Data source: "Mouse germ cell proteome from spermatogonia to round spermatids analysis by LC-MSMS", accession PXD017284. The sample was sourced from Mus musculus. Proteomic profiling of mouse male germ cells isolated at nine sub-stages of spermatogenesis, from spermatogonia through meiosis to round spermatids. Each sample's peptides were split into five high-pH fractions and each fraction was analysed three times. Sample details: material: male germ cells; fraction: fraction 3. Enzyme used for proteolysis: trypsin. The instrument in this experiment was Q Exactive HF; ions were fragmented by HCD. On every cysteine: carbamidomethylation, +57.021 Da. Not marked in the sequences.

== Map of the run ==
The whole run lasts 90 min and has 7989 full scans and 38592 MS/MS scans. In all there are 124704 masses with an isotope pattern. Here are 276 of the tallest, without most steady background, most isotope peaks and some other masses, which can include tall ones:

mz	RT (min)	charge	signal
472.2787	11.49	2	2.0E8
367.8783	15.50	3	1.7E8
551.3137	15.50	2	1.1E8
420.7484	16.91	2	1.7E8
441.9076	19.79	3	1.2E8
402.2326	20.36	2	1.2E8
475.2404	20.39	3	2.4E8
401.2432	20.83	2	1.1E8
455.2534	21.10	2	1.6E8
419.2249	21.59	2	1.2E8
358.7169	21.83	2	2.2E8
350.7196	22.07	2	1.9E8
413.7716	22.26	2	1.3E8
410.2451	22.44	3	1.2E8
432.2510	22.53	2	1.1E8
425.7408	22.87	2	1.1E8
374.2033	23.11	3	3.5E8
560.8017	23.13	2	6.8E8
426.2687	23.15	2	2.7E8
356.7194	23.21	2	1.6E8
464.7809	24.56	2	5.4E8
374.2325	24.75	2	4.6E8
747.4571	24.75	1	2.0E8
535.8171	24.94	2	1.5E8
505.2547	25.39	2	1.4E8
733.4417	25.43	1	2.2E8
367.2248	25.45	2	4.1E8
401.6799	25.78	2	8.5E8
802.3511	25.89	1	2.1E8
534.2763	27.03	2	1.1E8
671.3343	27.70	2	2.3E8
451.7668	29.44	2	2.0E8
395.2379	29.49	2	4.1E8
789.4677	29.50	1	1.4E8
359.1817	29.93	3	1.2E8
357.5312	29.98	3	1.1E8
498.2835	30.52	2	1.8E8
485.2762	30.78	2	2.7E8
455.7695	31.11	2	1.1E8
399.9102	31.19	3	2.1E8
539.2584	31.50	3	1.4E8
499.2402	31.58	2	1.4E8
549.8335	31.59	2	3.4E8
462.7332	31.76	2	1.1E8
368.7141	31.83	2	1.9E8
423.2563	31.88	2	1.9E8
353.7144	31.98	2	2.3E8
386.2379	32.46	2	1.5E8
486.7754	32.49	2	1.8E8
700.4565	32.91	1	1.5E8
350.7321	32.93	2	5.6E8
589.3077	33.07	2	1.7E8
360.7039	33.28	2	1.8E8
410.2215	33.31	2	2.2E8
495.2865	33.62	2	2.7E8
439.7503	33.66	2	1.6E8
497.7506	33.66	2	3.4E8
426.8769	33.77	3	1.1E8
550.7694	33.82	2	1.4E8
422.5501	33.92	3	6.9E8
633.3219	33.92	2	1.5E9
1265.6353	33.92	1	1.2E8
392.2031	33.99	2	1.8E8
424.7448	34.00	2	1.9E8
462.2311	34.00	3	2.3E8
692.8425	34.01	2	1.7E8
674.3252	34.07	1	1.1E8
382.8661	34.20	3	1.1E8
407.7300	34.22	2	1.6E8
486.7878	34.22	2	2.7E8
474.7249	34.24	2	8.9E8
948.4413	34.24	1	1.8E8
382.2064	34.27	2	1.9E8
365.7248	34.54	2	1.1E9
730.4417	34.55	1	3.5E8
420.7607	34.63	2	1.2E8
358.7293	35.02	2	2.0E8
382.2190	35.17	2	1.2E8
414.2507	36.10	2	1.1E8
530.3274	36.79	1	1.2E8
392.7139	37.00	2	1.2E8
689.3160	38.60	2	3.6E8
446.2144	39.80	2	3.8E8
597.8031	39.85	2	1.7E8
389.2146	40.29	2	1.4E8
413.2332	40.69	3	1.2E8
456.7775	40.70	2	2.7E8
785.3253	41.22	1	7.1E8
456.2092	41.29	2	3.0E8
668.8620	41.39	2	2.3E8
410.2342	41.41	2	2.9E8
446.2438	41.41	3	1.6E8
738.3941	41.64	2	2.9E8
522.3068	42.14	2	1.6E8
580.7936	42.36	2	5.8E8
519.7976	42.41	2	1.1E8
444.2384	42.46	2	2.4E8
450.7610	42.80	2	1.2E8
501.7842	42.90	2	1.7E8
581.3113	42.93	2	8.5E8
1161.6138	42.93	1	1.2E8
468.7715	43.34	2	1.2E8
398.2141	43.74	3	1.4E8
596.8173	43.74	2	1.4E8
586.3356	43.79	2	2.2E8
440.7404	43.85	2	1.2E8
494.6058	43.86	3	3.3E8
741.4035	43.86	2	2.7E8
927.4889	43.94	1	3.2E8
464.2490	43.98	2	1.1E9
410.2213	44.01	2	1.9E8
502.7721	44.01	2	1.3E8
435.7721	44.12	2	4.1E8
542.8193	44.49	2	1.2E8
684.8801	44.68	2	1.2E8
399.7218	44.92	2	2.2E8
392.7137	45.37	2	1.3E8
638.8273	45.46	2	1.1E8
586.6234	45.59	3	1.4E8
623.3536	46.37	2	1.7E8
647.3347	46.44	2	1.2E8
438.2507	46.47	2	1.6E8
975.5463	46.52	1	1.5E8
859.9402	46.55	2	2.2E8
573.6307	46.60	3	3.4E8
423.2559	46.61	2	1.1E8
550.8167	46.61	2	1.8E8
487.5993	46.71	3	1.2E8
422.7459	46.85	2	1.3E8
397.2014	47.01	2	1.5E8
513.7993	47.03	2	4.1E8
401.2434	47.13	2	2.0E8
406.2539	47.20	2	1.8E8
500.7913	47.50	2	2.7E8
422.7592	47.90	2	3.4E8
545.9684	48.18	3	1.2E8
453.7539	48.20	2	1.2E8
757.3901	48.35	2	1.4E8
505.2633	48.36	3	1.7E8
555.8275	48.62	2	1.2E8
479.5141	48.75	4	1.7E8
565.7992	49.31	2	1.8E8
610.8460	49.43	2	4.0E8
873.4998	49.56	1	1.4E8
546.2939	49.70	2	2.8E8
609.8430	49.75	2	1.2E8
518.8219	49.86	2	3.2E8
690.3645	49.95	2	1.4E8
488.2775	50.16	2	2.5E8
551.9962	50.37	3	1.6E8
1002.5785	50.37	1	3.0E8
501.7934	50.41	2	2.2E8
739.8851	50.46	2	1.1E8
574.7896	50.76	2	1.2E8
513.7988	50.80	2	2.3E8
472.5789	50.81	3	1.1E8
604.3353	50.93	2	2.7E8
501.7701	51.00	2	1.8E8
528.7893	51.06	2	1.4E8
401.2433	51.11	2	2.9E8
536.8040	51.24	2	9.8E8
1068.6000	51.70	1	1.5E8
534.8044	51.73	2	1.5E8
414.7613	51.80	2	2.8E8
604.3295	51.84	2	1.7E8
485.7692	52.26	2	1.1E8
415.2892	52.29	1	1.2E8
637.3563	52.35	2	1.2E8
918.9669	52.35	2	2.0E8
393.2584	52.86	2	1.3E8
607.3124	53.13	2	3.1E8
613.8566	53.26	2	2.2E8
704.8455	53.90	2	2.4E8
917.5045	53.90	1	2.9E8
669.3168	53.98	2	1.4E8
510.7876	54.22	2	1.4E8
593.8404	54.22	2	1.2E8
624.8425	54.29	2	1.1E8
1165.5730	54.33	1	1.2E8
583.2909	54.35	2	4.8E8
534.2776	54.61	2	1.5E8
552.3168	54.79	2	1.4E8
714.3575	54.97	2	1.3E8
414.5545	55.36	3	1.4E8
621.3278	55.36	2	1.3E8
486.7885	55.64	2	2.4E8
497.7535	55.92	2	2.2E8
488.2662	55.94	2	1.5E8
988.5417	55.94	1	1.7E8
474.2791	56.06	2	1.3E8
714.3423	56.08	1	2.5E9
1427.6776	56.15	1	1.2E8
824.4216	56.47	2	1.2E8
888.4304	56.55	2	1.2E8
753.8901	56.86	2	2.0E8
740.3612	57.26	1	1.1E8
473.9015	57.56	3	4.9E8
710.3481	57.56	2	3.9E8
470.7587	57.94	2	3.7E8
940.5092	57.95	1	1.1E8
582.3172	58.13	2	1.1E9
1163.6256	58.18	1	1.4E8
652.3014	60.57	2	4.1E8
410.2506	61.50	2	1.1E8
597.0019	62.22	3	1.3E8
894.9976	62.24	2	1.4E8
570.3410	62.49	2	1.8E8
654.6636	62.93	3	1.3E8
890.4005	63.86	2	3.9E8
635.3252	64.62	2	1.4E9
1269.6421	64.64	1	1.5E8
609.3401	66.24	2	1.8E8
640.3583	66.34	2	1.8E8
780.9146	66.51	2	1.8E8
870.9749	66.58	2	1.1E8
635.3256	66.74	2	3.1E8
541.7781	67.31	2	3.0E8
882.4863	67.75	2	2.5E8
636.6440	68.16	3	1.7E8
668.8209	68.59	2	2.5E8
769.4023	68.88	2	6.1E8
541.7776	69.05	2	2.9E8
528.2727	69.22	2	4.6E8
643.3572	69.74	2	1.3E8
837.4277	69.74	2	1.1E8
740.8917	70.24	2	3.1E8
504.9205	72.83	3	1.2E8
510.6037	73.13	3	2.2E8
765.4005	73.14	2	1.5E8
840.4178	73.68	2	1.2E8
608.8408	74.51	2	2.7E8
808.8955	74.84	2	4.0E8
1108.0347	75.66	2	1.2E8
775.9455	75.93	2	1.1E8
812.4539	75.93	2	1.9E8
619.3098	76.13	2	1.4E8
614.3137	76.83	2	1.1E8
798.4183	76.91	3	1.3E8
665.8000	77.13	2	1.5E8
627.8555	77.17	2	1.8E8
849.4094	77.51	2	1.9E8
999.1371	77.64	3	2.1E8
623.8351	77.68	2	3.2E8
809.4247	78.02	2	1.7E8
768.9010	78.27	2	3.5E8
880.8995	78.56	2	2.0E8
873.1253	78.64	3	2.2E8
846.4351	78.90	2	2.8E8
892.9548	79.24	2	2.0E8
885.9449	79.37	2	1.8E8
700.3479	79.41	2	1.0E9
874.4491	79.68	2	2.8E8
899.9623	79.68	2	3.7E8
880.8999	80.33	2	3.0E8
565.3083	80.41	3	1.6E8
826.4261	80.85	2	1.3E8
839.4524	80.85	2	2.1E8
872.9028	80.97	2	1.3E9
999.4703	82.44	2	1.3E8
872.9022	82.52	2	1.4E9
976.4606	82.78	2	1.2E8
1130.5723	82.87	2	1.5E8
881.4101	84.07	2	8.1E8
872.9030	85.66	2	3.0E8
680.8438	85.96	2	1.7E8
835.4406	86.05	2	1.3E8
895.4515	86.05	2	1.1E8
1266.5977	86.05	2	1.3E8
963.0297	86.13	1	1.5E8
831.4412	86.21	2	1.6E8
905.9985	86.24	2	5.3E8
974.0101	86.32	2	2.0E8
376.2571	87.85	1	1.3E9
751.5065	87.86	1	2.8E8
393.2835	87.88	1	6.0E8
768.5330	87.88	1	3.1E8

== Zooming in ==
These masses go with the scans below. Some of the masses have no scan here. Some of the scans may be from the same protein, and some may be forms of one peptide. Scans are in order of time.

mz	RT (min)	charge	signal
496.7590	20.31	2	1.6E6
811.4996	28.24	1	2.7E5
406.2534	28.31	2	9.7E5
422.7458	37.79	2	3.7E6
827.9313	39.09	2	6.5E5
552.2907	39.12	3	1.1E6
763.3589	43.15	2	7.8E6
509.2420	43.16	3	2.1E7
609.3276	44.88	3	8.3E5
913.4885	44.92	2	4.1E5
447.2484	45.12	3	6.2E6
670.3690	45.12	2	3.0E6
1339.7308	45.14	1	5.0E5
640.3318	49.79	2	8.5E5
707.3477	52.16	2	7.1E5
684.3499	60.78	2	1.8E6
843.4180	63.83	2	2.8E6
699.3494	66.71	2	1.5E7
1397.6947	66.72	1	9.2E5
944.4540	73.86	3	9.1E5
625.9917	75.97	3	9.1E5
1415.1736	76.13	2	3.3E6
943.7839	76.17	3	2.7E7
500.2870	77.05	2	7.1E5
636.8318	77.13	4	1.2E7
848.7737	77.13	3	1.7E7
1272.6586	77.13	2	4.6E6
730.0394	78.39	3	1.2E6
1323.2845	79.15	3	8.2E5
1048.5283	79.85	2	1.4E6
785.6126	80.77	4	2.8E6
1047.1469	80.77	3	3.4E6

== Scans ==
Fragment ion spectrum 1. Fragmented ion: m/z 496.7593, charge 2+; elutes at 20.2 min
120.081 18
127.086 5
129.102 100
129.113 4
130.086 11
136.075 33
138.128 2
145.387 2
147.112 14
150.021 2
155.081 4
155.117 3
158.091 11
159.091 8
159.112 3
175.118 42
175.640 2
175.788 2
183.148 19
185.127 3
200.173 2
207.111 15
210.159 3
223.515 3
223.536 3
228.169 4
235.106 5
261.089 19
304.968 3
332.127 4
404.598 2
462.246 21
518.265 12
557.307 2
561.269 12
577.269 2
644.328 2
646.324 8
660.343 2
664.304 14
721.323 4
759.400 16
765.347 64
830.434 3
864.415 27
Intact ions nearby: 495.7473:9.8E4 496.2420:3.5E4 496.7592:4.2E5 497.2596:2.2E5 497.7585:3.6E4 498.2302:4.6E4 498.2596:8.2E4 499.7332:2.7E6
Interpretation: KVTSDWTR (confident, 99%)
Peaks accounted for: 129.113 -> imm(R), 158.091 -> y1-NH3, 159.091 -> imm(W), 175.118 -> y1, 200.173 -> a2, 210.159 -> b2-H2O, 228.169 -> b2, 462.246 -> y3, 577.269 -> y4, 664.304 -> y5, 765.347 -> y6, 864.415 -> y7

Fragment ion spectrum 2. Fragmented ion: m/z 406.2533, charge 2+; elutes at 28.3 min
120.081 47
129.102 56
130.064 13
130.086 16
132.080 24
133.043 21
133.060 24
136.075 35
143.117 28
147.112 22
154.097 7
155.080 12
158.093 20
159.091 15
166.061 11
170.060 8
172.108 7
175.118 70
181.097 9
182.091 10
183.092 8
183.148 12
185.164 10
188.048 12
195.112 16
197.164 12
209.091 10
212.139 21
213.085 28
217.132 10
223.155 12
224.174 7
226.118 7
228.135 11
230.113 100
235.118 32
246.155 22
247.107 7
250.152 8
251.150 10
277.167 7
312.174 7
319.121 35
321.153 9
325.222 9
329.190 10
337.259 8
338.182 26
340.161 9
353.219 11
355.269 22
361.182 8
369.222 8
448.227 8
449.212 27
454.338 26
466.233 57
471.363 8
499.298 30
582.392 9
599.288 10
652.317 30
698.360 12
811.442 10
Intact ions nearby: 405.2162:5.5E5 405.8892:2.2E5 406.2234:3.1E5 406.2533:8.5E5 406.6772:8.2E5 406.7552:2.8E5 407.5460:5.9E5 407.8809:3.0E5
Interpretation: KLIVQPN (fairly confident, 90%)
Peaks accounted for: 133.060 -> y1, 213.085 -> y2-NH3, 224.174 -> b2-H2O, 230.113 -> y2, 337.259 -> b3-H2O, 340.161 -> y3-H2O, 355.269 -> b3, 454.338 -> b4, 582.392 -> b5

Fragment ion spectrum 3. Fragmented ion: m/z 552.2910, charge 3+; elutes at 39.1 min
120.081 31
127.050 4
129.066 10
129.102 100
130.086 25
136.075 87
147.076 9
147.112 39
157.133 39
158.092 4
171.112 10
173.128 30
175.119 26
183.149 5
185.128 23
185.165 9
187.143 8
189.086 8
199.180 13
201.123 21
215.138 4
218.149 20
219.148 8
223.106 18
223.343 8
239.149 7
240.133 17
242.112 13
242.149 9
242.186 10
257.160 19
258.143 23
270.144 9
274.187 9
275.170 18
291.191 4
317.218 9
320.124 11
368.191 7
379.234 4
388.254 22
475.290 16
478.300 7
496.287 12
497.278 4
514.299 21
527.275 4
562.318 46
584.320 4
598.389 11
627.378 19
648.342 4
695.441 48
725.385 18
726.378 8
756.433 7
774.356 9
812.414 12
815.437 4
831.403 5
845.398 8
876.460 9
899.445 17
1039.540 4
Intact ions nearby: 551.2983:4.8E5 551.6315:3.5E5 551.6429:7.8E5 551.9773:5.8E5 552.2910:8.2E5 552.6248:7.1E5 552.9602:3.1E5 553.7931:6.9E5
Interpretation: KLGQSIESSYSSIQK (confident, 99%)
Peaks accounted for: 129.102 -> y1-H2O, 130.086 -> y1-NH3, 136.075 -> imm(Y), 147.112 -> y1, 242.186 -> b2, 257.160 -> y2-H2O, 258.143 -> y2-NH3, 275.170 -> y2, 388.254 -> y3, 475.290 -> y4, 496.287 -> b5-H2O, 497.278 -> b5-NH3, 514.299 -> b5, 562.318 -> y5, 627.378 -> b6, 725.385 -> y6, 756.433 -> b7, 812.414 -> y7, 899.445 -> y8

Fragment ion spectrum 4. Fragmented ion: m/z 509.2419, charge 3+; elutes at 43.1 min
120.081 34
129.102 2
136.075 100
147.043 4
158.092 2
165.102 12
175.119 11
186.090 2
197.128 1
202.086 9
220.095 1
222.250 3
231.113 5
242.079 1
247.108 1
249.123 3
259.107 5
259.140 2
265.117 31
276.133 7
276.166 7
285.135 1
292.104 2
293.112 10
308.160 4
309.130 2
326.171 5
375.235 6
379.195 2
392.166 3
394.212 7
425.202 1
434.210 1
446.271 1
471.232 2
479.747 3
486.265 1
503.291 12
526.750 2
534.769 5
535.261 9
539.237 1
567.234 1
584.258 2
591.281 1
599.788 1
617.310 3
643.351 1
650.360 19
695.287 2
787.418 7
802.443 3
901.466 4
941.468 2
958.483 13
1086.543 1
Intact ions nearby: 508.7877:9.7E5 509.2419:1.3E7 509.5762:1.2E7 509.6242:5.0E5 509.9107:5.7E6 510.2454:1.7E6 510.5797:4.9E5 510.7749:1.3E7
Interpretation: YEFQGNHFQVTR (confident, 99%)
Peaks accounted for: 120.081 -> imm(F), 136.075 -> imm(Y), 158.092 -> y1-NH3, 175.119 -> y1, 259.140 -> y2-NH3, 265.117 -> a2, 276.133 -> int(FQ), 276.166 -> y2, 285.135 -> int(HF), 293.112 -> b2, 309.130 -> int(GNH), 375.235 -> y3, 394.212 -> y6(2+), 471.232 -> y8-NH3(2+), 479.747 -> y8(2+), 486.265 -> y4-NH3, 503.291 -> y4, 534.769 -> y9-H2O(2+), 535.261 -> y9-NH3(2+), 617.310 -> y10(2+), 650.360 -> y5, 787.418 -> y6, 901.466 -> y7, 941.468 -> y8-NH3, 958.483 -> y8, 1086.543 -> y9

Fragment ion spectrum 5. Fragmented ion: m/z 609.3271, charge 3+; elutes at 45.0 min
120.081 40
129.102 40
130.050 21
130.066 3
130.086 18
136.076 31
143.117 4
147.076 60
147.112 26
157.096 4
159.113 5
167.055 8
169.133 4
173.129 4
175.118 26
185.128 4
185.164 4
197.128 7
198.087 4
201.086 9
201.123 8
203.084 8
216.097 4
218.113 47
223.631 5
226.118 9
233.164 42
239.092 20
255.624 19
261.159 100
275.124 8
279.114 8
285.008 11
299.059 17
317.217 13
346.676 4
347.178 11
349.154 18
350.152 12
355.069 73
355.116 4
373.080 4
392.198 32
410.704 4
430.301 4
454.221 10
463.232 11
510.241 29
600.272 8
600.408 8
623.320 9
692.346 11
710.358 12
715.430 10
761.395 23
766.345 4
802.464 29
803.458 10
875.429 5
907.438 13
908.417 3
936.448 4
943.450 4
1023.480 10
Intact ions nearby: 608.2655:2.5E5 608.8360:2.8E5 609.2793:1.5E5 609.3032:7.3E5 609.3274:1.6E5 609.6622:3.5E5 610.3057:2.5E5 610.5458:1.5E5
Interpretation: RHTDISQSVSN[Deamidated]GLIGIK (confident, 99%)
Peaks accounted for: 129.102 -> y1-H2O, 130.086 -> y1-NH3, 147.112 -> y1, 159.113 -> y3(2+), 255.624 -> b4(2+), 317.217 -> y3, 346.676 -> b6-H2O(2+), 410.704 -> b7-H2O(2+), 430.301 -> y4, 454.221 -> b8-H2O(2+), 463.232 -> b8(2+), 510.241 -> b4, 600.408 -> y6, 623.320 -> b5, 692.346 -> b6-H2O, 710.358 -> b6, 715.430 -> y7, 802.464 -> y8, 907.438 -> b8-H2O, 908.417 -> b8-NH3

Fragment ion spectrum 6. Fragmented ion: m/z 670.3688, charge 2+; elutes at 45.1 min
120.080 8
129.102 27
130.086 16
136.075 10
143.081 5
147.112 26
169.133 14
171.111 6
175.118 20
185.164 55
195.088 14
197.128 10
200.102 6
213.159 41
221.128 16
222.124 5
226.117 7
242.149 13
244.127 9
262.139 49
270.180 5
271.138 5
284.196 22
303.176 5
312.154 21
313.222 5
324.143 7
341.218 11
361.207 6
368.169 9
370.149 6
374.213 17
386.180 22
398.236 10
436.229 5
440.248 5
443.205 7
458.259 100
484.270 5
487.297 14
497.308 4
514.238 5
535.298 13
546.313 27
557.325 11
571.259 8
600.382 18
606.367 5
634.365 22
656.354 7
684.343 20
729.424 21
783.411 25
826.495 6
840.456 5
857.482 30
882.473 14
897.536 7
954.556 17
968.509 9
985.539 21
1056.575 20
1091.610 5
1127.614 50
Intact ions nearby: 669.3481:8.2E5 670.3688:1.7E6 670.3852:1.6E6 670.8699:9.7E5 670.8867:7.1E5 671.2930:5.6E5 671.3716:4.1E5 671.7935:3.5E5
Interpretation: TFHGAGLVVPVDK (confident, 99%)
Peaks accounted for: 120.080 -> imm(F), 129.102 -> y1-H2O, 130.086 -> y1-NH3, 147.112 -> y1, 169.133 -> int(VP-CO), 171.111 -> int(GL), 195.088 -> int(HG), 197.128 -> int(VP), 221.128 -> a2, 242.149 -> int(AGL), 244.127 -> y2-H2O, 262.139 -> y2, 270.180 -> int(GLV), 312.154 -> int(PVD), 341.218 -> int(AGLV), 361.207 -> y3, 368.169 -> b3-H2O, 386.180 -> b3, 440.248 -> y4-H2O, 443.205 -> b4, 458.259 -> y4, 514.238 -> b5, 546.313 -> y11(2+), 557.325 -> y5, 571.259 -> b6, 684.343 -> b7, 783.411 -> b8, 826.495 -> y8, 882.473 -> b9, 897.536 -> y9, 954.556 -> y10, 1091.610 -> y11
Likely interfering peptide: IVAAQQELLAQR/2 at m/z 670.39, with 175.118 -> y1, 213.159 -> b2, 284.196 -> b3, 303.176 -> y2, 374.213 -> y3, 487.297 -> y4, 600.382 -> y5, 729.424 -> y6, 857.482 -> y7, 985.539 -> y8, 1056.575 -> y9, 1127.614 -> y10

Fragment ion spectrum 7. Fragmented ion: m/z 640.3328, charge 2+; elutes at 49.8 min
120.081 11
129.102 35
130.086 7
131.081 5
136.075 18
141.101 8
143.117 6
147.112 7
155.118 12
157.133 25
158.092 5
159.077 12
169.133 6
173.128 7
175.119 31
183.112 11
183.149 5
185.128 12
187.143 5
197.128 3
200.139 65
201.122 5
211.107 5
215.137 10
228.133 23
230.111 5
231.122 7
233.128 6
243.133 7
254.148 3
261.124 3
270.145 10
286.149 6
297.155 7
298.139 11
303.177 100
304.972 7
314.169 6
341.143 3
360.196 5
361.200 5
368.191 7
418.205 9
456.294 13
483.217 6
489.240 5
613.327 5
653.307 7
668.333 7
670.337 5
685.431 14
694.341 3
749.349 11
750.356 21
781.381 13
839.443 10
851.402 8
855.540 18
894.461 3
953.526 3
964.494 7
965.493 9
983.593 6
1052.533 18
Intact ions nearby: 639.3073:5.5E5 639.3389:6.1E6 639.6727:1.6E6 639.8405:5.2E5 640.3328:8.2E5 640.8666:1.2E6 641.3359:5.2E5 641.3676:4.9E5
Interpretation: NISAISYIN[Deamidated]QR (confident, 99%)
Peaks accounted for: 131.081 -> int(SA-CO), 136.075 -> imm(Y), 157.133 -> int(AI-CO), 158.092 -> y1-NH3, 159.077 -> int(SA), 173.128 -> int(IS-CO), 175.119 -> y1, 183.112 -> int(IS-H2O), 185.128 -> int(AI), 200.139 -> a2, 201.122 -> int(IS), 211.107 -> b2-NH3, 228.133 -> b2, 286.149 -> y2-NH3, 297.155 -> b3-H2O, 298.139 -> b3-NH3, 303.177 -> y2, 368.191 -> b4-H2O, 418.205 -> y3, 694.341 -> y5, 781.381 -> y6, 894.461 -> y7, 965.493 -> y8, 1052.533 -> y9

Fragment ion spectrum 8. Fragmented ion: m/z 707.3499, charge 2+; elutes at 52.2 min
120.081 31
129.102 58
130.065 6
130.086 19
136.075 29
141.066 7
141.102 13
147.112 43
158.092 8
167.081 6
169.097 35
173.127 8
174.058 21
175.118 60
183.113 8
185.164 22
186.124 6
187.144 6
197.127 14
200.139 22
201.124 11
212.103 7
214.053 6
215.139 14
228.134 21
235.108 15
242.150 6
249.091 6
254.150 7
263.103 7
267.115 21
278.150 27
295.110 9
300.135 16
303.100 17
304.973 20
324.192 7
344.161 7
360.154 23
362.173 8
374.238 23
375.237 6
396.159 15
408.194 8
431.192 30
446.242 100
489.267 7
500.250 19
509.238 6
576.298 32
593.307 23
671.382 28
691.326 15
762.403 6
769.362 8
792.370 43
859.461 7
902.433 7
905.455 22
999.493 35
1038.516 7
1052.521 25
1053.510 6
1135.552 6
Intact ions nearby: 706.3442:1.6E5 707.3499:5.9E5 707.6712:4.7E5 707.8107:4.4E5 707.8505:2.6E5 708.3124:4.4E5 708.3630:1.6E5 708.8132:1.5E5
Interpretation: LTM[Oxidation]FLTDSN[Deamidated]NIK (fairly confident, 95%)
Peaks accounted for: 120.081 -> imm(F), 129.102 -> y1-H2O, 130.086 -> y1-NH3, 147.112 -> y1, 187.144 -> a2, 197.127 -> b2-H2O, 215.139 -> b2, 344.161 -> b3-H2O, 362.173 -> b3, 374.238 -> y3, 396.159 -> int(TM[Oxidation]F), 408.194 -> int(M[Oxidation]FL), 489.267 -> y4, 509.238 -> b4, 576.298 -> y5, 691.326 -> y6, 792.370 -> y7, 905.455 -> y8, 1052.521 -> y9, 1135.552 -> y10-CH4SO

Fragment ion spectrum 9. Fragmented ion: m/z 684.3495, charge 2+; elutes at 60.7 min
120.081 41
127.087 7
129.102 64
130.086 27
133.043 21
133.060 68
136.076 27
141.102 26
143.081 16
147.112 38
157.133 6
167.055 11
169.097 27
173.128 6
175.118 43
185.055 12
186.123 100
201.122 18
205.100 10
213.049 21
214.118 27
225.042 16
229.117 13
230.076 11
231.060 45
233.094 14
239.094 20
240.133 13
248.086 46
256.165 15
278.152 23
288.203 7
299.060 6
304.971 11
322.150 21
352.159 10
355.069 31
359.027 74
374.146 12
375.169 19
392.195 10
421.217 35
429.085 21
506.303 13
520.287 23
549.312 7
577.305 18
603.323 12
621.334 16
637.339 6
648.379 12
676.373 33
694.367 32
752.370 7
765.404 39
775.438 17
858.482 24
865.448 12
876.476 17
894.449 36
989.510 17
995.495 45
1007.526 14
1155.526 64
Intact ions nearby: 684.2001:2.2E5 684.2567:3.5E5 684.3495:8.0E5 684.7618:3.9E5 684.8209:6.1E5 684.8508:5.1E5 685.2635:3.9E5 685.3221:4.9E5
Interpretation: AALPSHVVTMLDN (confident, 99%)
Peaks accounted for: 133.060 -> y1, 143.081 -> b2, 230.076 -> y2-H2O, 231.060 -> y2-NH3, 248.086 -> y2, 256.165 -> b3, 322.150 -> int(PSH), 421.217 -> int(PSHV), 520.287 -> int(PSHVV), 549.312 -> a6, 577.305 -> b6, 621.334 -> int(PSHVVT), 648.379 -> a7, 676.373 -> b7, 775.438 -> b8, 858.482 -> b9-H2O, 876.476 -> b9, 989.510 -> b10-H2O, 1007.526 -> b10

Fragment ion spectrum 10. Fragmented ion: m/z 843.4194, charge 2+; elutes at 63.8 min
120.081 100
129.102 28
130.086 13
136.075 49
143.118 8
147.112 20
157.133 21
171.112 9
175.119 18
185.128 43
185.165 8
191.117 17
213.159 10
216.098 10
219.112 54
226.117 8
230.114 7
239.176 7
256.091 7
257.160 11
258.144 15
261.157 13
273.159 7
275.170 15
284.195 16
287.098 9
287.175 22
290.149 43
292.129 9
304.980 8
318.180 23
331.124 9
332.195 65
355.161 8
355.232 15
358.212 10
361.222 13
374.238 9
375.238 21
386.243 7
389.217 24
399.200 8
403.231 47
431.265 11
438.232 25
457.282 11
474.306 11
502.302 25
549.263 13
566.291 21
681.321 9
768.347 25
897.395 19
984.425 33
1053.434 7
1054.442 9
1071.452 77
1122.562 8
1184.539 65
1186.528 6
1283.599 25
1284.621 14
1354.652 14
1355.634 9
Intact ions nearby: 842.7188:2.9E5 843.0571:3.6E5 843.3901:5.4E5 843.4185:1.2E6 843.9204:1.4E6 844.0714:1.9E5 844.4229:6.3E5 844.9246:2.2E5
Interpretation: LAFAVLSSESDQYQK (confident, 99%)
Peaks accounted for: 120.081 -> imm(F), 129.102 -> y1-H2O, 130.086 -> y1-NH3, 136.075 -> imm(Y), 143.118 -> int(AV-CO), 147.112 -> y1, 157.133 -> a2, 171.112 -> int(AV), 185.128 -> b2, 185.165 -> int(VL-CO), 191.117 -> int(AF-CO), 213.159 -> int(VL), 219.112 -> int(AF), 257.160 -> y2-H2O, 258.144 -> y2-NH3, 275.170 -> y2, 284.195 -> int(AVL), 290.149 -> int(AFA), 292.129 -> int(QY), 318.180 -> int(FAV), 331.124 -> int(SDQ), 332.195 -> b3, 375.238 -> a4, 389.217 -> int(AFAV), 403.231 -> b4, 431.265 -> int(FAVL), 438.232 -> y3, 474.306 -> a5, 502.302 -> b5, 549.263 -> y4-NH3, 566.291 -> y4, 681.321 -> y5, 768.347 -> y6, 897.395 -> y7, 984.425 -> y8, 1053.434 -> y9-H2O, 1054.442 -> y9-NH3, 1071.452 -> y9, 1184.539 -> y10, 1283.599 -> y11, 1354.652 -> y12

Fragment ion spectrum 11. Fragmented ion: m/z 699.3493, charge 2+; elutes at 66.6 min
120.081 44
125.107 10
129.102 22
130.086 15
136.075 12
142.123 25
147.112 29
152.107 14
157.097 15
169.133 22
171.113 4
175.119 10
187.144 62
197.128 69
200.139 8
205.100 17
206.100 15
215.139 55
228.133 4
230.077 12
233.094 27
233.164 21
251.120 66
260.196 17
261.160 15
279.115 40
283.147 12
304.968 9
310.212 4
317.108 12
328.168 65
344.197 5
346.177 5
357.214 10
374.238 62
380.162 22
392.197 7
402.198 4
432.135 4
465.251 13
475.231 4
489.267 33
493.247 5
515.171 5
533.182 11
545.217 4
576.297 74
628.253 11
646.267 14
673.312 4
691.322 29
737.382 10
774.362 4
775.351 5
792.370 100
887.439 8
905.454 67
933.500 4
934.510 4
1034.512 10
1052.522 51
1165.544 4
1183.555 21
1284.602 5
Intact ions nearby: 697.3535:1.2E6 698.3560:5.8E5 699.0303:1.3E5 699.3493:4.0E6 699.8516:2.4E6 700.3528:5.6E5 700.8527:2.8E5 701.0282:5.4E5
Against scan 8, the neutral mass is about 16.00 Da lighter. The peaks in common include that scan's y1, y3, y4, y5, y6, y7, y8 and y9. Shifted by that mass: scan 8's b3 to 346.177, b4 to 493.247.
Interpretation: LTMFLTDSN[Deamidated]NIK (confident, 98%)
Peaks accounted for: 120.081 -> imm(F), 129.102 -> y1-H2O, 130.086 -> y1-NH3, 147.112 -> y1, 187.144 -> a2, 197.128 -> b2-H2O, 200.139 -> int(NI-CO), 205.100 -> int(TM-CO), 215.139 -> b2, 228.133 -> int(NI), 230.077 -> int(N[Deamidated]N), 233.094 -> int(TM), 233.164 -> int(FL-CO), 251.120 -> int(MF-CO), 260.196 -> y2, 261.160 -> int(FL), 279.115 -> int(MF), 317.108 -> int(SN[Deamidated]N), 328.168 -> b3-H2O, 346.177 -> b3, 357.214 -> y3-NH3, 374.238 -> y3, 380.162 -> int(TMF), 392.197 -> int(MFL), 432.135 -> int(DSN[Deamidated]N), 465.251 -> a4, 475.231 -> b4-H2O, 489.267 -> y4, 493.247 -> b4, 576.297 -> y5, 673.312 -> y6-H2O, 691.322 -> y6, 774.362 -> y7-H2O, 775.351 -> y7-NH3, 792.370 -> y7, 887.439 -> y8-H2O, 905.454 -> y8, 1034.512 -> y9-H2O, 1052.522 -> y9, 1165.544 -> y10-H2O, 1183.555 -> y10, 1284.602 -> y11

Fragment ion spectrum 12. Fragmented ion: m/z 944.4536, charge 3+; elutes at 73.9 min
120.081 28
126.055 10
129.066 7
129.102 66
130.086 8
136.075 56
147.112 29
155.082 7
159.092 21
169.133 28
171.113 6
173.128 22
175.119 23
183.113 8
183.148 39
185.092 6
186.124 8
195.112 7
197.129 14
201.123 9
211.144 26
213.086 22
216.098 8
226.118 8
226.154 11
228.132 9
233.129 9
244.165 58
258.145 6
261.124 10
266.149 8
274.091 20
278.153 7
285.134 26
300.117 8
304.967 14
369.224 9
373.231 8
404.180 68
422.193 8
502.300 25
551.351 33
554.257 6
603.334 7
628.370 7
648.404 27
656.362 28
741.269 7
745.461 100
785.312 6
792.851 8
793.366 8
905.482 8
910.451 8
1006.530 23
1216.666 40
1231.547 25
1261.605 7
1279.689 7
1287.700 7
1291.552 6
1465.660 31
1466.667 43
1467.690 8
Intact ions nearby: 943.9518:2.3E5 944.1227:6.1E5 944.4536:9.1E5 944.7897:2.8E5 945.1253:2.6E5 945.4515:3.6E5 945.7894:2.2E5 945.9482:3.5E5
Interpretation: unassigned

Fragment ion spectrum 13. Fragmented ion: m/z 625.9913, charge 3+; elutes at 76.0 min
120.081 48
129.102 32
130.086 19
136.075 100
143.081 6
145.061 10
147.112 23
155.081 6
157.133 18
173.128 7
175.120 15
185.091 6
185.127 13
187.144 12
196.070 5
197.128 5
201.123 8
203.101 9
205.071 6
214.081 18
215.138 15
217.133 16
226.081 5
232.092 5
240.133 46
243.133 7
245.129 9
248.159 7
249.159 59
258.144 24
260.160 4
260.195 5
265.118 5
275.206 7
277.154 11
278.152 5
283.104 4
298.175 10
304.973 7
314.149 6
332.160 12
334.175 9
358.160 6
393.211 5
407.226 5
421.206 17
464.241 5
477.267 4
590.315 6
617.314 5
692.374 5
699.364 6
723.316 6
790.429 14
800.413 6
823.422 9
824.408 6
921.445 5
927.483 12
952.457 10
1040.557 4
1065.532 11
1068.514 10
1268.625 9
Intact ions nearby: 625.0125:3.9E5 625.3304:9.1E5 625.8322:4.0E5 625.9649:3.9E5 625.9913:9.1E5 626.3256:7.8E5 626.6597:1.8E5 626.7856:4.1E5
Interpretation: YITTLEDLHSIENSLK (confident, 99%)
Peaks accounted for: 129.102 -> y1-H2O, 130.086 -> y1-NH3, 136.075 -> imm(Y), 147.112 -> y1, 249.159 -> a2, 260.195 -> y2, 277.154 -> b2, 358.160 -> int(LED), 464.241 -> y8(2+), 590.315 -> y5, 699.364 -> y12(2+), 790.429 -> y7, 800.413 -> y14(2+), 927.483 -> y8, 1040.557 -> y9

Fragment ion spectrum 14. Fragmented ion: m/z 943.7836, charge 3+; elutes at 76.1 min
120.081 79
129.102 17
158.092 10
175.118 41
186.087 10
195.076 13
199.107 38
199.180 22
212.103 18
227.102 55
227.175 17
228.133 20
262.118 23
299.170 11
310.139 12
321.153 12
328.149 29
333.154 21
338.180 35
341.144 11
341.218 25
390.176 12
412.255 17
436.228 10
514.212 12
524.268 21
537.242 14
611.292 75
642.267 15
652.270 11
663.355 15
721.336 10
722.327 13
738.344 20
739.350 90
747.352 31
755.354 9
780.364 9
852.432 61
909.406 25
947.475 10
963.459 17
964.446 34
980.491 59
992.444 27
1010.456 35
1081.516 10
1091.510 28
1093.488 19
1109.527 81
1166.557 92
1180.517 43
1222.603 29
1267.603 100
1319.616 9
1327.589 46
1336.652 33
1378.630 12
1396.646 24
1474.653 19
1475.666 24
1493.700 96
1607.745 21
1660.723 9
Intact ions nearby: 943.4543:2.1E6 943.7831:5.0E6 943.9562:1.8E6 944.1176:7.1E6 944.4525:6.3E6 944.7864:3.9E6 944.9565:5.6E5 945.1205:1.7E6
Interpretation: GAFNFDKETVINPETGEQIQSWYR (confident, 99%)
Peaks accounted for: 120.081 -> imm(F), 158.092 -> y1-NH3, 175.118 -> y1, 199.107 -> int(PE-CO), 212.103 -> int(NP), 227.102 -> int(PE), 228.133 -> int(IN), 262.118 -> int(FN), 310.139 -> int(PET-H2O), 321.153 -> y2-NH3, 328.149 -> int(PET), 333.154 -> int(AFN), 338.180 -> y2, 341.144 -> int(NPE), 390.176 -> b4, 514.212 -> int(PETGE), 537.242 -> b5, 611.292 -> y4, 642.267 -> int(PETGEQ), 652.270 -> b6, 721.336 -> y5-H2O, 722.327 -> y5-NH3, 738.344 -> y12-H2O(2+), 739.350 -> y5, 747.352 -> y12(2+), 780.364 -> b7, 852.432 -> y6, 909.406 -> b8, 963.459 -> y7-NH3, 980.491 -> y7, 992.444 -> b9-H2O, 1010.456 -> b9, 1091.510 -> b10-H2O, 1109.527 -> b10, 1166.557 -> y9, 1222.603 -> b11, 1267.603 -> y10, 1319.616 -> b12-NH3, 1336.652 -> b12, 1378.630 -> y11-H2O, 1396.646 -> y11, 1493.700 -> y12, 1607.745 -> y13

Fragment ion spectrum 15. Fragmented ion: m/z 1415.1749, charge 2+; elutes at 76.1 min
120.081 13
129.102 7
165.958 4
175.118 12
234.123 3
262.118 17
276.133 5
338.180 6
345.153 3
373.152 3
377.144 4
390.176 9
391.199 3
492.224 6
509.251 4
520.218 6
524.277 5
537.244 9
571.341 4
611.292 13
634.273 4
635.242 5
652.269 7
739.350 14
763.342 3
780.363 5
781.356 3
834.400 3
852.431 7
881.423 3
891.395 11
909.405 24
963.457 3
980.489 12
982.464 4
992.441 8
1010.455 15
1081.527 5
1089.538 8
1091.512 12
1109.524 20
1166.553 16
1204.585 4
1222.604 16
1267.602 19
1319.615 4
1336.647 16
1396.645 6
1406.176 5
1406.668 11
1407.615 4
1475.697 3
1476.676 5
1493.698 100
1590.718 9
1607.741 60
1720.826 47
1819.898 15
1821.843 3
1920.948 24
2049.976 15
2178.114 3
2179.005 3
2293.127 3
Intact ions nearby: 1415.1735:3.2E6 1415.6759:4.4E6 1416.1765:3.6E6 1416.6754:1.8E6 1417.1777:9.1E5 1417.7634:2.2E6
Same neutral mass as scan 14, in a different charge state and at about the same time. Shared peaks include scan 14's y5, y6, y7, y9, y10, y11, y12 and y13.
Interpretation: GAFNFDKETVINPETGEQIQSWYR (confident, 99%)
Peaks accounted for: 120.081 -> imm(F), 175.118 -> y1, 234.123 -> int(FN-CO), 262.118 -> int(FN), 276.133 -> b3, 338.180 -> y2, 373.152 -> b4-NH3, 377.144 -> int(NFD), 390.176 -> b4, 391.199 -> int(FDK), 509.251 -> a5, 520.218 -> b5-NH3, 537.244 -> b5, 611.292 -> y4, 635.242 -> b6-NH3, 652.269 -> b6, 739.350 -> y5, 763.342 -> b7-NH3, 780.363 -> b7, 852.431 -> y6, 891.395 -> b8-H2O, 909.405 -> b8, 963.457 -> y7-NH3, 980.489 -> y7, 982.464 -> a9, 992.441 -> b9-H2O, 1010.455 -> b9, 1081.527 -> a10, 1089.538 -> y18(2+), 1091.512 -> b10-H2O, 1109.524 -> b10, 1166.553 -> y9, 1204.585 -> b11-H2O, 1222.604 -> b11, 1267.602 -> y10, 1319.615 -> b12-NH3, 1336.647 -> b12, 1396.645 -> y11, 1406.176 -> p-H2O(2+), 1406.668 -> p-NH3(2+), 1475.697 -> y12-H2O, 1476.676 -> y12-NH3, 1493.698 -> y12, 1590.718 -> y13-NH3, 1607.741 -> y13, 1720.826 -> b16, 1819.898 -> y15, 1920.948 -> y16, 2049.976 -> y17

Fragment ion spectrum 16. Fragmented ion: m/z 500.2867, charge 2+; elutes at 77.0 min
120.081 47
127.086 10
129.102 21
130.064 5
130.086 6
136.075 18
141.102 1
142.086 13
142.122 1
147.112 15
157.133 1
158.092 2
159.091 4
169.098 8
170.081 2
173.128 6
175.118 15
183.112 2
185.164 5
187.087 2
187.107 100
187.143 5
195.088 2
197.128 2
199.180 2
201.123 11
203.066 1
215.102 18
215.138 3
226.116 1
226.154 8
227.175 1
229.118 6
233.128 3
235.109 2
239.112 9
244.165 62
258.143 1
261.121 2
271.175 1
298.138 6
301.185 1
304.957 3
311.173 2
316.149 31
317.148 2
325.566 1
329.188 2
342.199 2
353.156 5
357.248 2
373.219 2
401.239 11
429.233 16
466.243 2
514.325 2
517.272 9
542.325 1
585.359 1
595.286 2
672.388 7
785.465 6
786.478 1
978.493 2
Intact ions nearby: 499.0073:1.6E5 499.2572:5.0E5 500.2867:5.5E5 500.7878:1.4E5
Interpretation: DVLSN[Deamidated]LIPK (confident, 98%)
Peaks accounted for: 129.102 -> y1-H2O, 130.086 -> y1-NH3, 147.112 -> y1, 187.107 -> a2, 215.102 -> b2, 226.154 -> y2-H2O, 244.165 -> y2, 298.138 -> int(LSN[Deamidated]-H2O), 316.149 -> int(LSN[Deamidated]), 342.199 -> int(N[Deamidated]LI), 357.248 -> y3, 429.233 -> int(LSN[Deamidated]L), 585.359 -> y5, 672.388 -> y6

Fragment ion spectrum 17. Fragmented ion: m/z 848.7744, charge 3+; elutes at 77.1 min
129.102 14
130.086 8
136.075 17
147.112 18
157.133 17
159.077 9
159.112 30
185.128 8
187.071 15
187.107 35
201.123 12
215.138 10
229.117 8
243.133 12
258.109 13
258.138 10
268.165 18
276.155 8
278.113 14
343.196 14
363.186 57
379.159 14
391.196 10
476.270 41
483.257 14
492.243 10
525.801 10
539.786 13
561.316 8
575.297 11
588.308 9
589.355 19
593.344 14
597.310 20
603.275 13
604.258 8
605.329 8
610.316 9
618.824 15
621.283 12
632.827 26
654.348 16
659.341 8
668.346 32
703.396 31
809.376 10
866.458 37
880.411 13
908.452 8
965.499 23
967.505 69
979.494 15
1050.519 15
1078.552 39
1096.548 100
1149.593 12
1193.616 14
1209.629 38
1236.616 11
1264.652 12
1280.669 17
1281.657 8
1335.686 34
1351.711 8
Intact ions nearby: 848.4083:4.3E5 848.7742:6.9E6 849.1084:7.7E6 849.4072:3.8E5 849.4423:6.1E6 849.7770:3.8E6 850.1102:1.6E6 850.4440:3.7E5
Interpretation: VSVGIHKEDIDAAIETYNLLSEK (confident, 99%)
Peaks accounted for: 129.102 -> y1-H2O, 130.086 -> y1-NH3, 136.075 -> imm(Y), 147.112 -> y1, 157.133 -> int(AI-CO), 159.077 -> int(DA-CO), 159.112 -> a2, 185.128 -> int(AI), 187.071 -> int(DA), 187.107 -> b2, 201.123 -> int(LS), 215.138 -> int(IE-CO), 229.117 -> int(DI), 243.133 -> int(IE), 258.109 -> int(DAA), 268.165 -> b3-H2O, 276.155 -> y2, 278.113 -> int(YN), 343.196 -> b4, 363.186 -> y3, 379.159 -> int(TYN), 391.196 -> int(YNL), 476.270 -> y4, 483.257 -> b9(2+), 492.243 -> int(TYNL), 588.308 -> b11-H2O(2+), 589.355 -> y5, 593.344 -> b6, 597.310 -> b11(2+), 632.827 -> b12(2+), 659.341 -> b13-H2O(2+), 668.346 -> b13(2+), 703.396 -> y6, 866.458 -> y7, 965.499 -> b9, 967.505 -> y8, 1096.548 -> y9, 1193.616 -> b11, 1209.629 -> y10, 1264.652 -> b12, 1280.669 -> y11, 1335.686 -> b13, 1351.711 -> y12

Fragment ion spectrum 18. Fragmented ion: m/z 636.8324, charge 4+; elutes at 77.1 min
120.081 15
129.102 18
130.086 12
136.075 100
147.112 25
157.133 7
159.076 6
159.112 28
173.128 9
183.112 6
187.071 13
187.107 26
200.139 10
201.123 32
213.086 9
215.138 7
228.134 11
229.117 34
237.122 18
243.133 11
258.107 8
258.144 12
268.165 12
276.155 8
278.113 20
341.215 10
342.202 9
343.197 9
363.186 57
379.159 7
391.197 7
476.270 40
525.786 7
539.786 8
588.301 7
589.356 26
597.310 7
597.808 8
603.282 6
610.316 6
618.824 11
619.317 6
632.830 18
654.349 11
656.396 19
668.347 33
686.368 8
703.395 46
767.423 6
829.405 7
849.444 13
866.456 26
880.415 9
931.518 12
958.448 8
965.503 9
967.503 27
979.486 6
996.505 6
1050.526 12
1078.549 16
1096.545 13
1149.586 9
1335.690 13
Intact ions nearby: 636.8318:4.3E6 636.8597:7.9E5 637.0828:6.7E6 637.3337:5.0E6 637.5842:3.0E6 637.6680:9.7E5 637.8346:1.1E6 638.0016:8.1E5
The same neutral mass as scan 17, at another charge and at about the same time. Recurring here: scan 17's y2, y3, y4, y5, y6, y7, y8 and y9.
Interpretation: VSVGIHKEDIDAAIETYNLLSEK (confident, 99%)
Peaks accounted for: 129.102 -> y1-H2O, 130.086 -> y1-NH3, 136.075 -> imm(Y), 147.112 -> y1, 159.076 -> int(DA-CO), 159.112 -> a2, 173.128 -> int(LS-CO), 183.112 -> int(LS-H2O), 187.071 -> int(DA), 187.107 -> b2, 200.139 -> int(NL-CO), 201.123 -> int(LS), 215.138 -> int(IE-CO), 228.134 -> int(NL), 229.117 -> int(DI), 243.133 -> int(IE), 258.107 -> int(DAA), 258.144 -> y2-H2O, 268.165 -> b3-H2O, 276.155 -> y2, 278.113 -> int(YN), 341.215 -> int(NLL), 343.197 -> b4, 363.186 -> y3, 379.159 -> int(TYN), 391.197 -> int(YNL), 476.270 -> y4, 588.301 -> b11-H2O(2+), 589.356 -> y5, 597.310 -> b11(2+), 597.808 -> b11(2+) 13C, 632.830 -> b12(2+), 668.347 -> b13(2+), 686.368 -> y6-NH3, 703.395 -> y6, 866.456 -> y7, 965.503 -> b9, 967.503 -> y8, 1096.545 -> y9, 1335.690 -> b13

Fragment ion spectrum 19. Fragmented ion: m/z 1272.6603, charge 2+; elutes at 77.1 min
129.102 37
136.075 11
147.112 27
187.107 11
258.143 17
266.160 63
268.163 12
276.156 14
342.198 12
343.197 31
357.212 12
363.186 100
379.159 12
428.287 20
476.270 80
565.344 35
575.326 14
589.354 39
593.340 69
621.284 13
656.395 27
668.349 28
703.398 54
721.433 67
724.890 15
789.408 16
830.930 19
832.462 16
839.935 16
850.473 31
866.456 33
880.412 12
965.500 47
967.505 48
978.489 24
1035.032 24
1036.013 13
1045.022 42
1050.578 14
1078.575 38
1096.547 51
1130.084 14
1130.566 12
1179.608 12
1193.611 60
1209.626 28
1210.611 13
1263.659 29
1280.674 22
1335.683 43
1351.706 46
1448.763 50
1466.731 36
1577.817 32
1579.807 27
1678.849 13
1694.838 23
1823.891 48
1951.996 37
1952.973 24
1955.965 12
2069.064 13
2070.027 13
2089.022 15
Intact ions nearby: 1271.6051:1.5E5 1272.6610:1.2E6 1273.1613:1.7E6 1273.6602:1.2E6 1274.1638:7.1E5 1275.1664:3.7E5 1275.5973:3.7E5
The same neutral mass as scan 17, in a different charge state and at about the same time. Shared peaks include that scan's y5, y6, y7, y8, y9, y10, y11 and y12.
Interpretation: VSVGIHKEDIDAAIETYNLLSEK (confident, 99%)
Peaks accounted for: 129.102 -> y1-H2O, 136.075 -> imm(Y), 147.112 -> y1, 187.107 -> b2, 258.143 -> y2-H2O, 266.160 -> int(HK), 268.163 -> b3-H2O, 276.156 -> y2, 343.197 -> b4, 357.212 -> int(SVGI), 363.186 -> y3, 379.159 -> int(TYN), 476.270 -> y4, 565.344 -> a6, 575.326 -> b6-H2O, 589.354 -> y5, 593.340 -> b6, 668.349 -> b13(2+), 703.398 -> y6, 721.433 -> b7, 724.890 -> b14(2+), 789.408 -> b15(2+), 830.930 -> b16-H2O(2+), 832.462 -> b8-H2O, 839.935 -> b16(2+), 850.473 -> b8, 866.456 -> y7, 965.500 -> b9, 967.505 -> y8, 978.489 -> b18(2+), 1035.032 -> b19(2+), 1036.013 -> y18-H2O(2+), 1045.022 -> y18(2+), 1078.575 -> b10, 1096.547 -> y9, 1130.084 -> y20(2+), 1179.608 -> y21(2+), 1193.611 -> b11, 1209.626 -> y10, 1263.659 -> p-H2O(2+), 1280.674 -> y11, 1335.683 -> b13, 1351.706 -> y12, 1448.763 -> b14, 1466.731 -> y13, 1577.817 -> b15, 1579.807 -> y14, 1678.849 -> b16, 1694.838 -> y15, 1823.891 -> y16, 1951.996 -> y17, 1955.965 -> b18, 2069.064 -> b19, 2089.022 -> y18

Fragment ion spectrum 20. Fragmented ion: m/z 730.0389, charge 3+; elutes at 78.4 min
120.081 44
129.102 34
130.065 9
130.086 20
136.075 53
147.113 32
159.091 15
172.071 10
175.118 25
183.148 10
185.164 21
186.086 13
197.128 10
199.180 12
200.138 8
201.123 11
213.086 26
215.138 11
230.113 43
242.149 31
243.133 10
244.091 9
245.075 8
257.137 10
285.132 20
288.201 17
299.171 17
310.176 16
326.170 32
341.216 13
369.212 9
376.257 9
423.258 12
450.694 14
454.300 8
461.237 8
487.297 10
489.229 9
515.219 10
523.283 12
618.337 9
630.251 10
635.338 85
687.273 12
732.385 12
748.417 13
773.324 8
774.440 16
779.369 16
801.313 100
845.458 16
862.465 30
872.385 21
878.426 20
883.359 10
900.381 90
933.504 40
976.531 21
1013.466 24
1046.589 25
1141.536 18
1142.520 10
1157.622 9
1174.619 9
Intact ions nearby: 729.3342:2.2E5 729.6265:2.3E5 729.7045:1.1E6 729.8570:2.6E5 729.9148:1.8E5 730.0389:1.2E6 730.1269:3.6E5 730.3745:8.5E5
Interpretation: HFTEDGNVLQLANLPDLYK selected as M+1 (confident, 99%)
Peaks accounted for: 120.081 -> imm(F), 129.102 -> y1-H2O, 130.086 -> y1-NH3, 136.075 -> imm(Y), 147.113 -> y1, 172.071 -> int(GN), 186.086 -> int(AN), 213.086 -> int(PD), 242.149 -> int(LQ), 245.075 -> int(ED), 257.137 -> a2, 285.132 -> b2, 299.171 -> int(LAN), 310.176 -> y2, 326.170 -> int(LPD), 341.216 -> int(VLQ), 423.258 -> y3, 450.694 -> b8(2+), 454.300 -> int(VLQL), 515.219 -> b4, 630.251 -> b5, 635.338 -> y5, 687.273 -> b6, 748.417 -> y6, 773.324 -> a7, 801.313 -> b7, 862.465 -> y7, 872.385 -> a8, 883.359 -> b8-NH3, 900.381 -> b8, 933.504 -> y8, 1013.466 -> b9, 1046.589 -> y9, 1141.536 -> b10, 1157.622 -> y10-NH3

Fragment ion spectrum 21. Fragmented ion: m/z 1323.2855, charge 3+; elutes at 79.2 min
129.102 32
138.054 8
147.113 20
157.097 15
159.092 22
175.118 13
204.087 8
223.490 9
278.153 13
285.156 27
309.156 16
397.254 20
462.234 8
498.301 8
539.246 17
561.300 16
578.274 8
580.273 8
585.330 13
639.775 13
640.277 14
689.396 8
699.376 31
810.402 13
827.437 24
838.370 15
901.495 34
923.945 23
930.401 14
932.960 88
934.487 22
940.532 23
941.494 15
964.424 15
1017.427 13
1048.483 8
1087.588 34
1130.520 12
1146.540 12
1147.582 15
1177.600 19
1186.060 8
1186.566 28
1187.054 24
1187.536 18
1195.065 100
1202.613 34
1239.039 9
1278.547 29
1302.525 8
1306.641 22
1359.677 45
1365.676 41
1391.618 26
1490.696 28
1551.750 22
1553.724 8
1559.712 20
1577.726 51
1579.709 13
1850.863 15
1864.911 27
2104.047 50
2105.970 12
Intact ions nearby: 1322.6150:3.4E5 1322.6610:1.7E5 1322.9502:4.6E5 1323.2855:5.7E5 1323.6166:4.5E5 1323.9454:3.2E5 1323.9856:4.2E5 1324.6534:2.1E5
Interpretation: VGQYLKDEDDDLVSPPNTEGNQWYDFLQNSTHLK selected as M+2 (confident, 99%)
Peaks accounted for: 129.102 -> a2, 147.113 -> y1, 157.097 -> b2, 159.092 -> imm(W), 285.156 -> b3, 309.156 -> int(PPN), 397.254 -> y3, 462.234 -> int(GQYL), 498.301 -> y4, 539.246 -> int(YDFL), 561.300 -> b5, 585.330 -> y5, 639.775 -> b11(2+), 640.277 -> b11(2+) 13C, 689.396 -> b6, 699.376 -> y6, 810.402 -> y7-NH3, 827.437 -> y7, 1048.483 -> b9, 1087.588 -> y9, 1146.540 -> y19(2+), 1186.060 -> y20-H2O(2+), 1186.566 -> y20-H2O(2+) 13C, 1195.065 -> y20(2+), 1202.613 -> y10, 1278.547 -> b11, 1365.676 -> y11, 1391.618 -> b12, 1490.696 -> b13, 1551.750 -> y12, 1559.712 -> b14-H2O, 1577.726 -> b14, 1850.863 -> y15

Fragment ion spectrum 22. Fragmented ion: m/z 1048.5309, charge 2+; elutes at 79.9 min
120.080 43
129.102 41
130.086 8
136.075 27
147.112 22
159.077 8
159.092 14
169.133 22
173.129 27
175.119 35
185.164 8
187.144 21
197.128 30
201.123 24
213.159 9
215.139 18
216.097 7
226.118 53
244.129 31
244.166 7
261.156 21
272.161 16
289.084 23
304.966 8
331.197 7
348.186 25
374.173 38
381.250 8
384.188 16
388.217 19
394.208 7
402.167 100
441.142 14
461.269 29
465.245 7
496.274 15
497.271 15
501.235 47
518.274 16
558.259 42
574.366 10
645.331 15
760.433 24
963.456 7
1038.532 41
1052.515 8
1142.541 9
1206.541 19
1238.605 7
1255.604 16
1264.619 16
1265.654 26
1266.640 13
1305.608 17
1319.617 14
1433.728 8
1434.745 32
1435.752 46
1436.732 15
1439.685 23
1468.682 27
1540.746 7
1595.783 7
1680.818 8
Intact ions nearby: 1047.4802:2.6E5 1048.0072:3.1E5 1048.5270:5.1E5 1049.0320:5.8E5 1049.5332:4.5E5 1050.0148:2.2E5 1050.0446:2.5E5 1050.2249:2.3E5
Interpretation: GSVITGIYSEDDVWILSNK (confident, 99%)
Peaks accounted for: 129.102 -> y1-H2O, 130.086 -> y1-NH3, 136.075 -> imm(Y), 147.112 -> y1, 159.092 -> imm(W), 226.118 -> b3-H2O, 244.129 -> b3, 261.156 -> y2, 272.161 -> int(ITG), 348.186 -> y3, 461.269 -> y4, 497.271 -> b6-H2O, 760.433 -> y6, 1468.682 -> y12

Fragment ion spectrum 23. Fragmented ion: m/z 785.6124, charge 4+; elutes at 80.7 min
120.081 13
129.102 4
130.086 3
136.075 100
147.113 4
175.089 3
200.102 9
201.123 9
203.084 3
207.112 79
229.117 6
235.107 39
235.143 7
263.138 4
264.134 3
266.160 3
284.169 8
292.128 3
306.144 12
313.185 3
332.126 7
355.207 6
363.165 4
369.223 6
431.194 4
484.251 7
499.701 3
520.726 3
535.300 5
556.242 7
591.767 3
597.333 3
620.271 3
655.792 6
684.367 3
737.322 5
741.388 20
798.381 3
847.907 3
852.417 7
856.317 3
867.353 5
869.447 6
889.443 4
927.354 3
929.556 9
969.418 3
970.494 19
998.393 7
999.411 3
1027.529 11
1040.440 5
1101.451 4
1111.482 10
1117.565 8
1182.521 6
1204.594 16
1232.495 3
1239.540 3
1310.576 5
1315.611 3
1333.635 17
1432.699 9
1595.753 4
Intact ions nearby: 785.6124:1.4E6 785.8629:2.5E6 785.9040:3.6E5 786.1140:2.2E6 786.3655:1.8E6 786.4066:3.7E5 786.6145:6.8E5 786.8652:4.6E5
Interpretation: AYAAN[Deamidated]SHQEQMLAQYVESFTQGSIEAHK (fairly confident, 85%)
Peaks accounted for: 120.081 -> imm(F), 129.102 -> y1-H2O, 130.086 -> y1-NH3, 136.075 -> imm(Y), 147.113 -> y1, 200.102 -> int(AQ), 201.123 -> int(SI), 207.112 -> a2, 229.117 -> int(VE), 235.107 -> b2, 235.143 -> int(YV-CO), 263.138 -> int(YV), 264.134 -> int(QY-CO), 266.160 -> y2-H2O, 284.169 -> y2, 292.128 -> int(QY), 306.144 -> b3, 313.185 -> int(LAQ), 355.207 -> y3, 363.165 -> int(AQY), 484.251 -> y4, 597.333 -> y5, 684.367 -> y6, 741.388 -> y7, 798.381 -> y14(2+), 852.417 -> y8-NH3, 869.447 -> y8, 970.494 -> y9, 1101.451 -> b10, 1117.565 -> y10, 1204.594 -> y11, 1232.495 -> b11, 1315.611 -> y12-H2O, 1333.635 -> y12, 1432.699 -> y13, 1595.753 -> y14

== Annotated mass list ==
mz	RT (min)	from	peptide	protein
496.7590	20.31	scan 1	KVTSDWTR	Crocc
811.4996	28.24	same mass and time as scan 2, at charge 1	KLIVQPN	Dpp3
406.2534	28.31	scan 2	KLIVQPN	Dpp3
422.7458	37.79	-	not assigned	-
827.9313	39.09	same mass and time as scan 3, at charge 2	KLGQSIESSYSSIQK	Anapc4
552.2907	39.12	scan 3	KLGQSIESSYSSIQK	Anapc4
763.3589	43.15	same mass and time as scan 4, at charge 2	YEFQGNHFQVTR	Dpp3
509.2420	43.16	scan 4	YEFQGNHFQVTR	Dpp3
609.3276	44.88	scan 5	RHTDISQSVSN[Deamidated]GLIGIK	Anapc4
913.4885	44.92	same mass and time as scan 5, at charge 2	RHTDISQSVSN[Deamidated]GLIGIK	Anapc4
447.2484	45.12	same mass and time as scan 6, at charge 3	TFHGAGLVVPVDK	Hpf1
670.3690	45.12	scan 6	TFHGAGLVVPVDK	Hpf1
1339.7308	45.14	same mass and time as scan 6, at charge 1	TFHGAGLVVPVDK	Hpf1
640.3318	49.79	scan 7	NISAISYIN[Deamidated]QR	Rtf1
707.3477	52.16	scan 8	LTM[Oxidation]FLTDSN[Deamidated]NIK	Kars1
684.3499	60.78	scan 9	AALPSHVVTMLDN	Cs
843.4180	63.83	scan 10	LAFAVLSSESDQYQK	Dop1a
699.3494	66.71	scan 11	LTMFLTDSN[Deamidated]NIK	Kars1
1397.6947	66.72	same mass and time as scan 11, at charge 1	LTMFLTDSN[Deamidated]NIK	Kars1
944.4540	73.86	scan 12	not assigned	-
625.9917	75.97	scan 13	YITTLEDLHSIENSLK	Txndc16
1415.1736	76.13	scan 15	GAFNFDKETVINPETGEQIQSWYR	Dpp3
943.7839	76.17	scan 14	GAFNFDKETVINPETGEQIQSWYR	Dpp3
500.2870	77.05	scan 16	DVLSN[Deamidated]LIPK	Cs
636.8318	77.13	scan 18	VSVGIHKEDIDAAIETYNLLSEK	Rrm1
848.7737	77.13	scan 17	VSVGIHKEDIDAAIETYNLLSEK	Rrm1
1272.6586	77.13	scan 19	VSVGIHKEDIDAAIETYNLLSEK	Rrm1
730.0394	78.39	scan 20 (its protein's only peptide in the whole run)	HFTEDGNVLQLANLPDLYK selected as M+1	Mlh1 (rests on one peptide)
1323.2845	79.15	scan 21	VGQYLKDEDDDLVSPPNTEGNQWYDFLQNSTHLK selected as M+2	Anapc4
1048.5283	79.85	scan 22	GSVITGIYSEDDVWILSNK	Txndc16
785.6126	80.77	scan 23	AYAAN[Deamidated]SHQEQMLAQYVESFTQGSIEAHK	Dpp3
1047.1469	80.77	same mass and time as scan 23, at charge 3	AYAAN[Deamidated]SHQEQMLAQYVESFTQGSIEAHK	Dpp3

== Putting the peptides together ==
- Scans 2, 4, 14, 15 and 23: 4 peptides of Dipeptidyl peptidase 3 (Dpp3, Q99KK7). These scans cover residues 237-248, 267-294, 467-490 and 670-676 of its 738 residues.
- Scans 3, 5 and 21: 3 peptides of Anaphase-promoting complex subunit 4 (Anapc4, Q91W96). These scans cover residues 332-346, 475-508 and 603-619 of its 807 residues.
- Scans 9 and 16: 2 peptides of Citrate synthase, mitochondrial (Cs, Q9CZU6). These scans cover residues 35-43 and 145-157 of its 464 residues.
- Scans 13 and 22: 2 peptides of Thioredoxin domain-containing protein 16 (Txndc16, Q7TN22). These scans cover residues 141-156 and 554-572 of its 820 residues.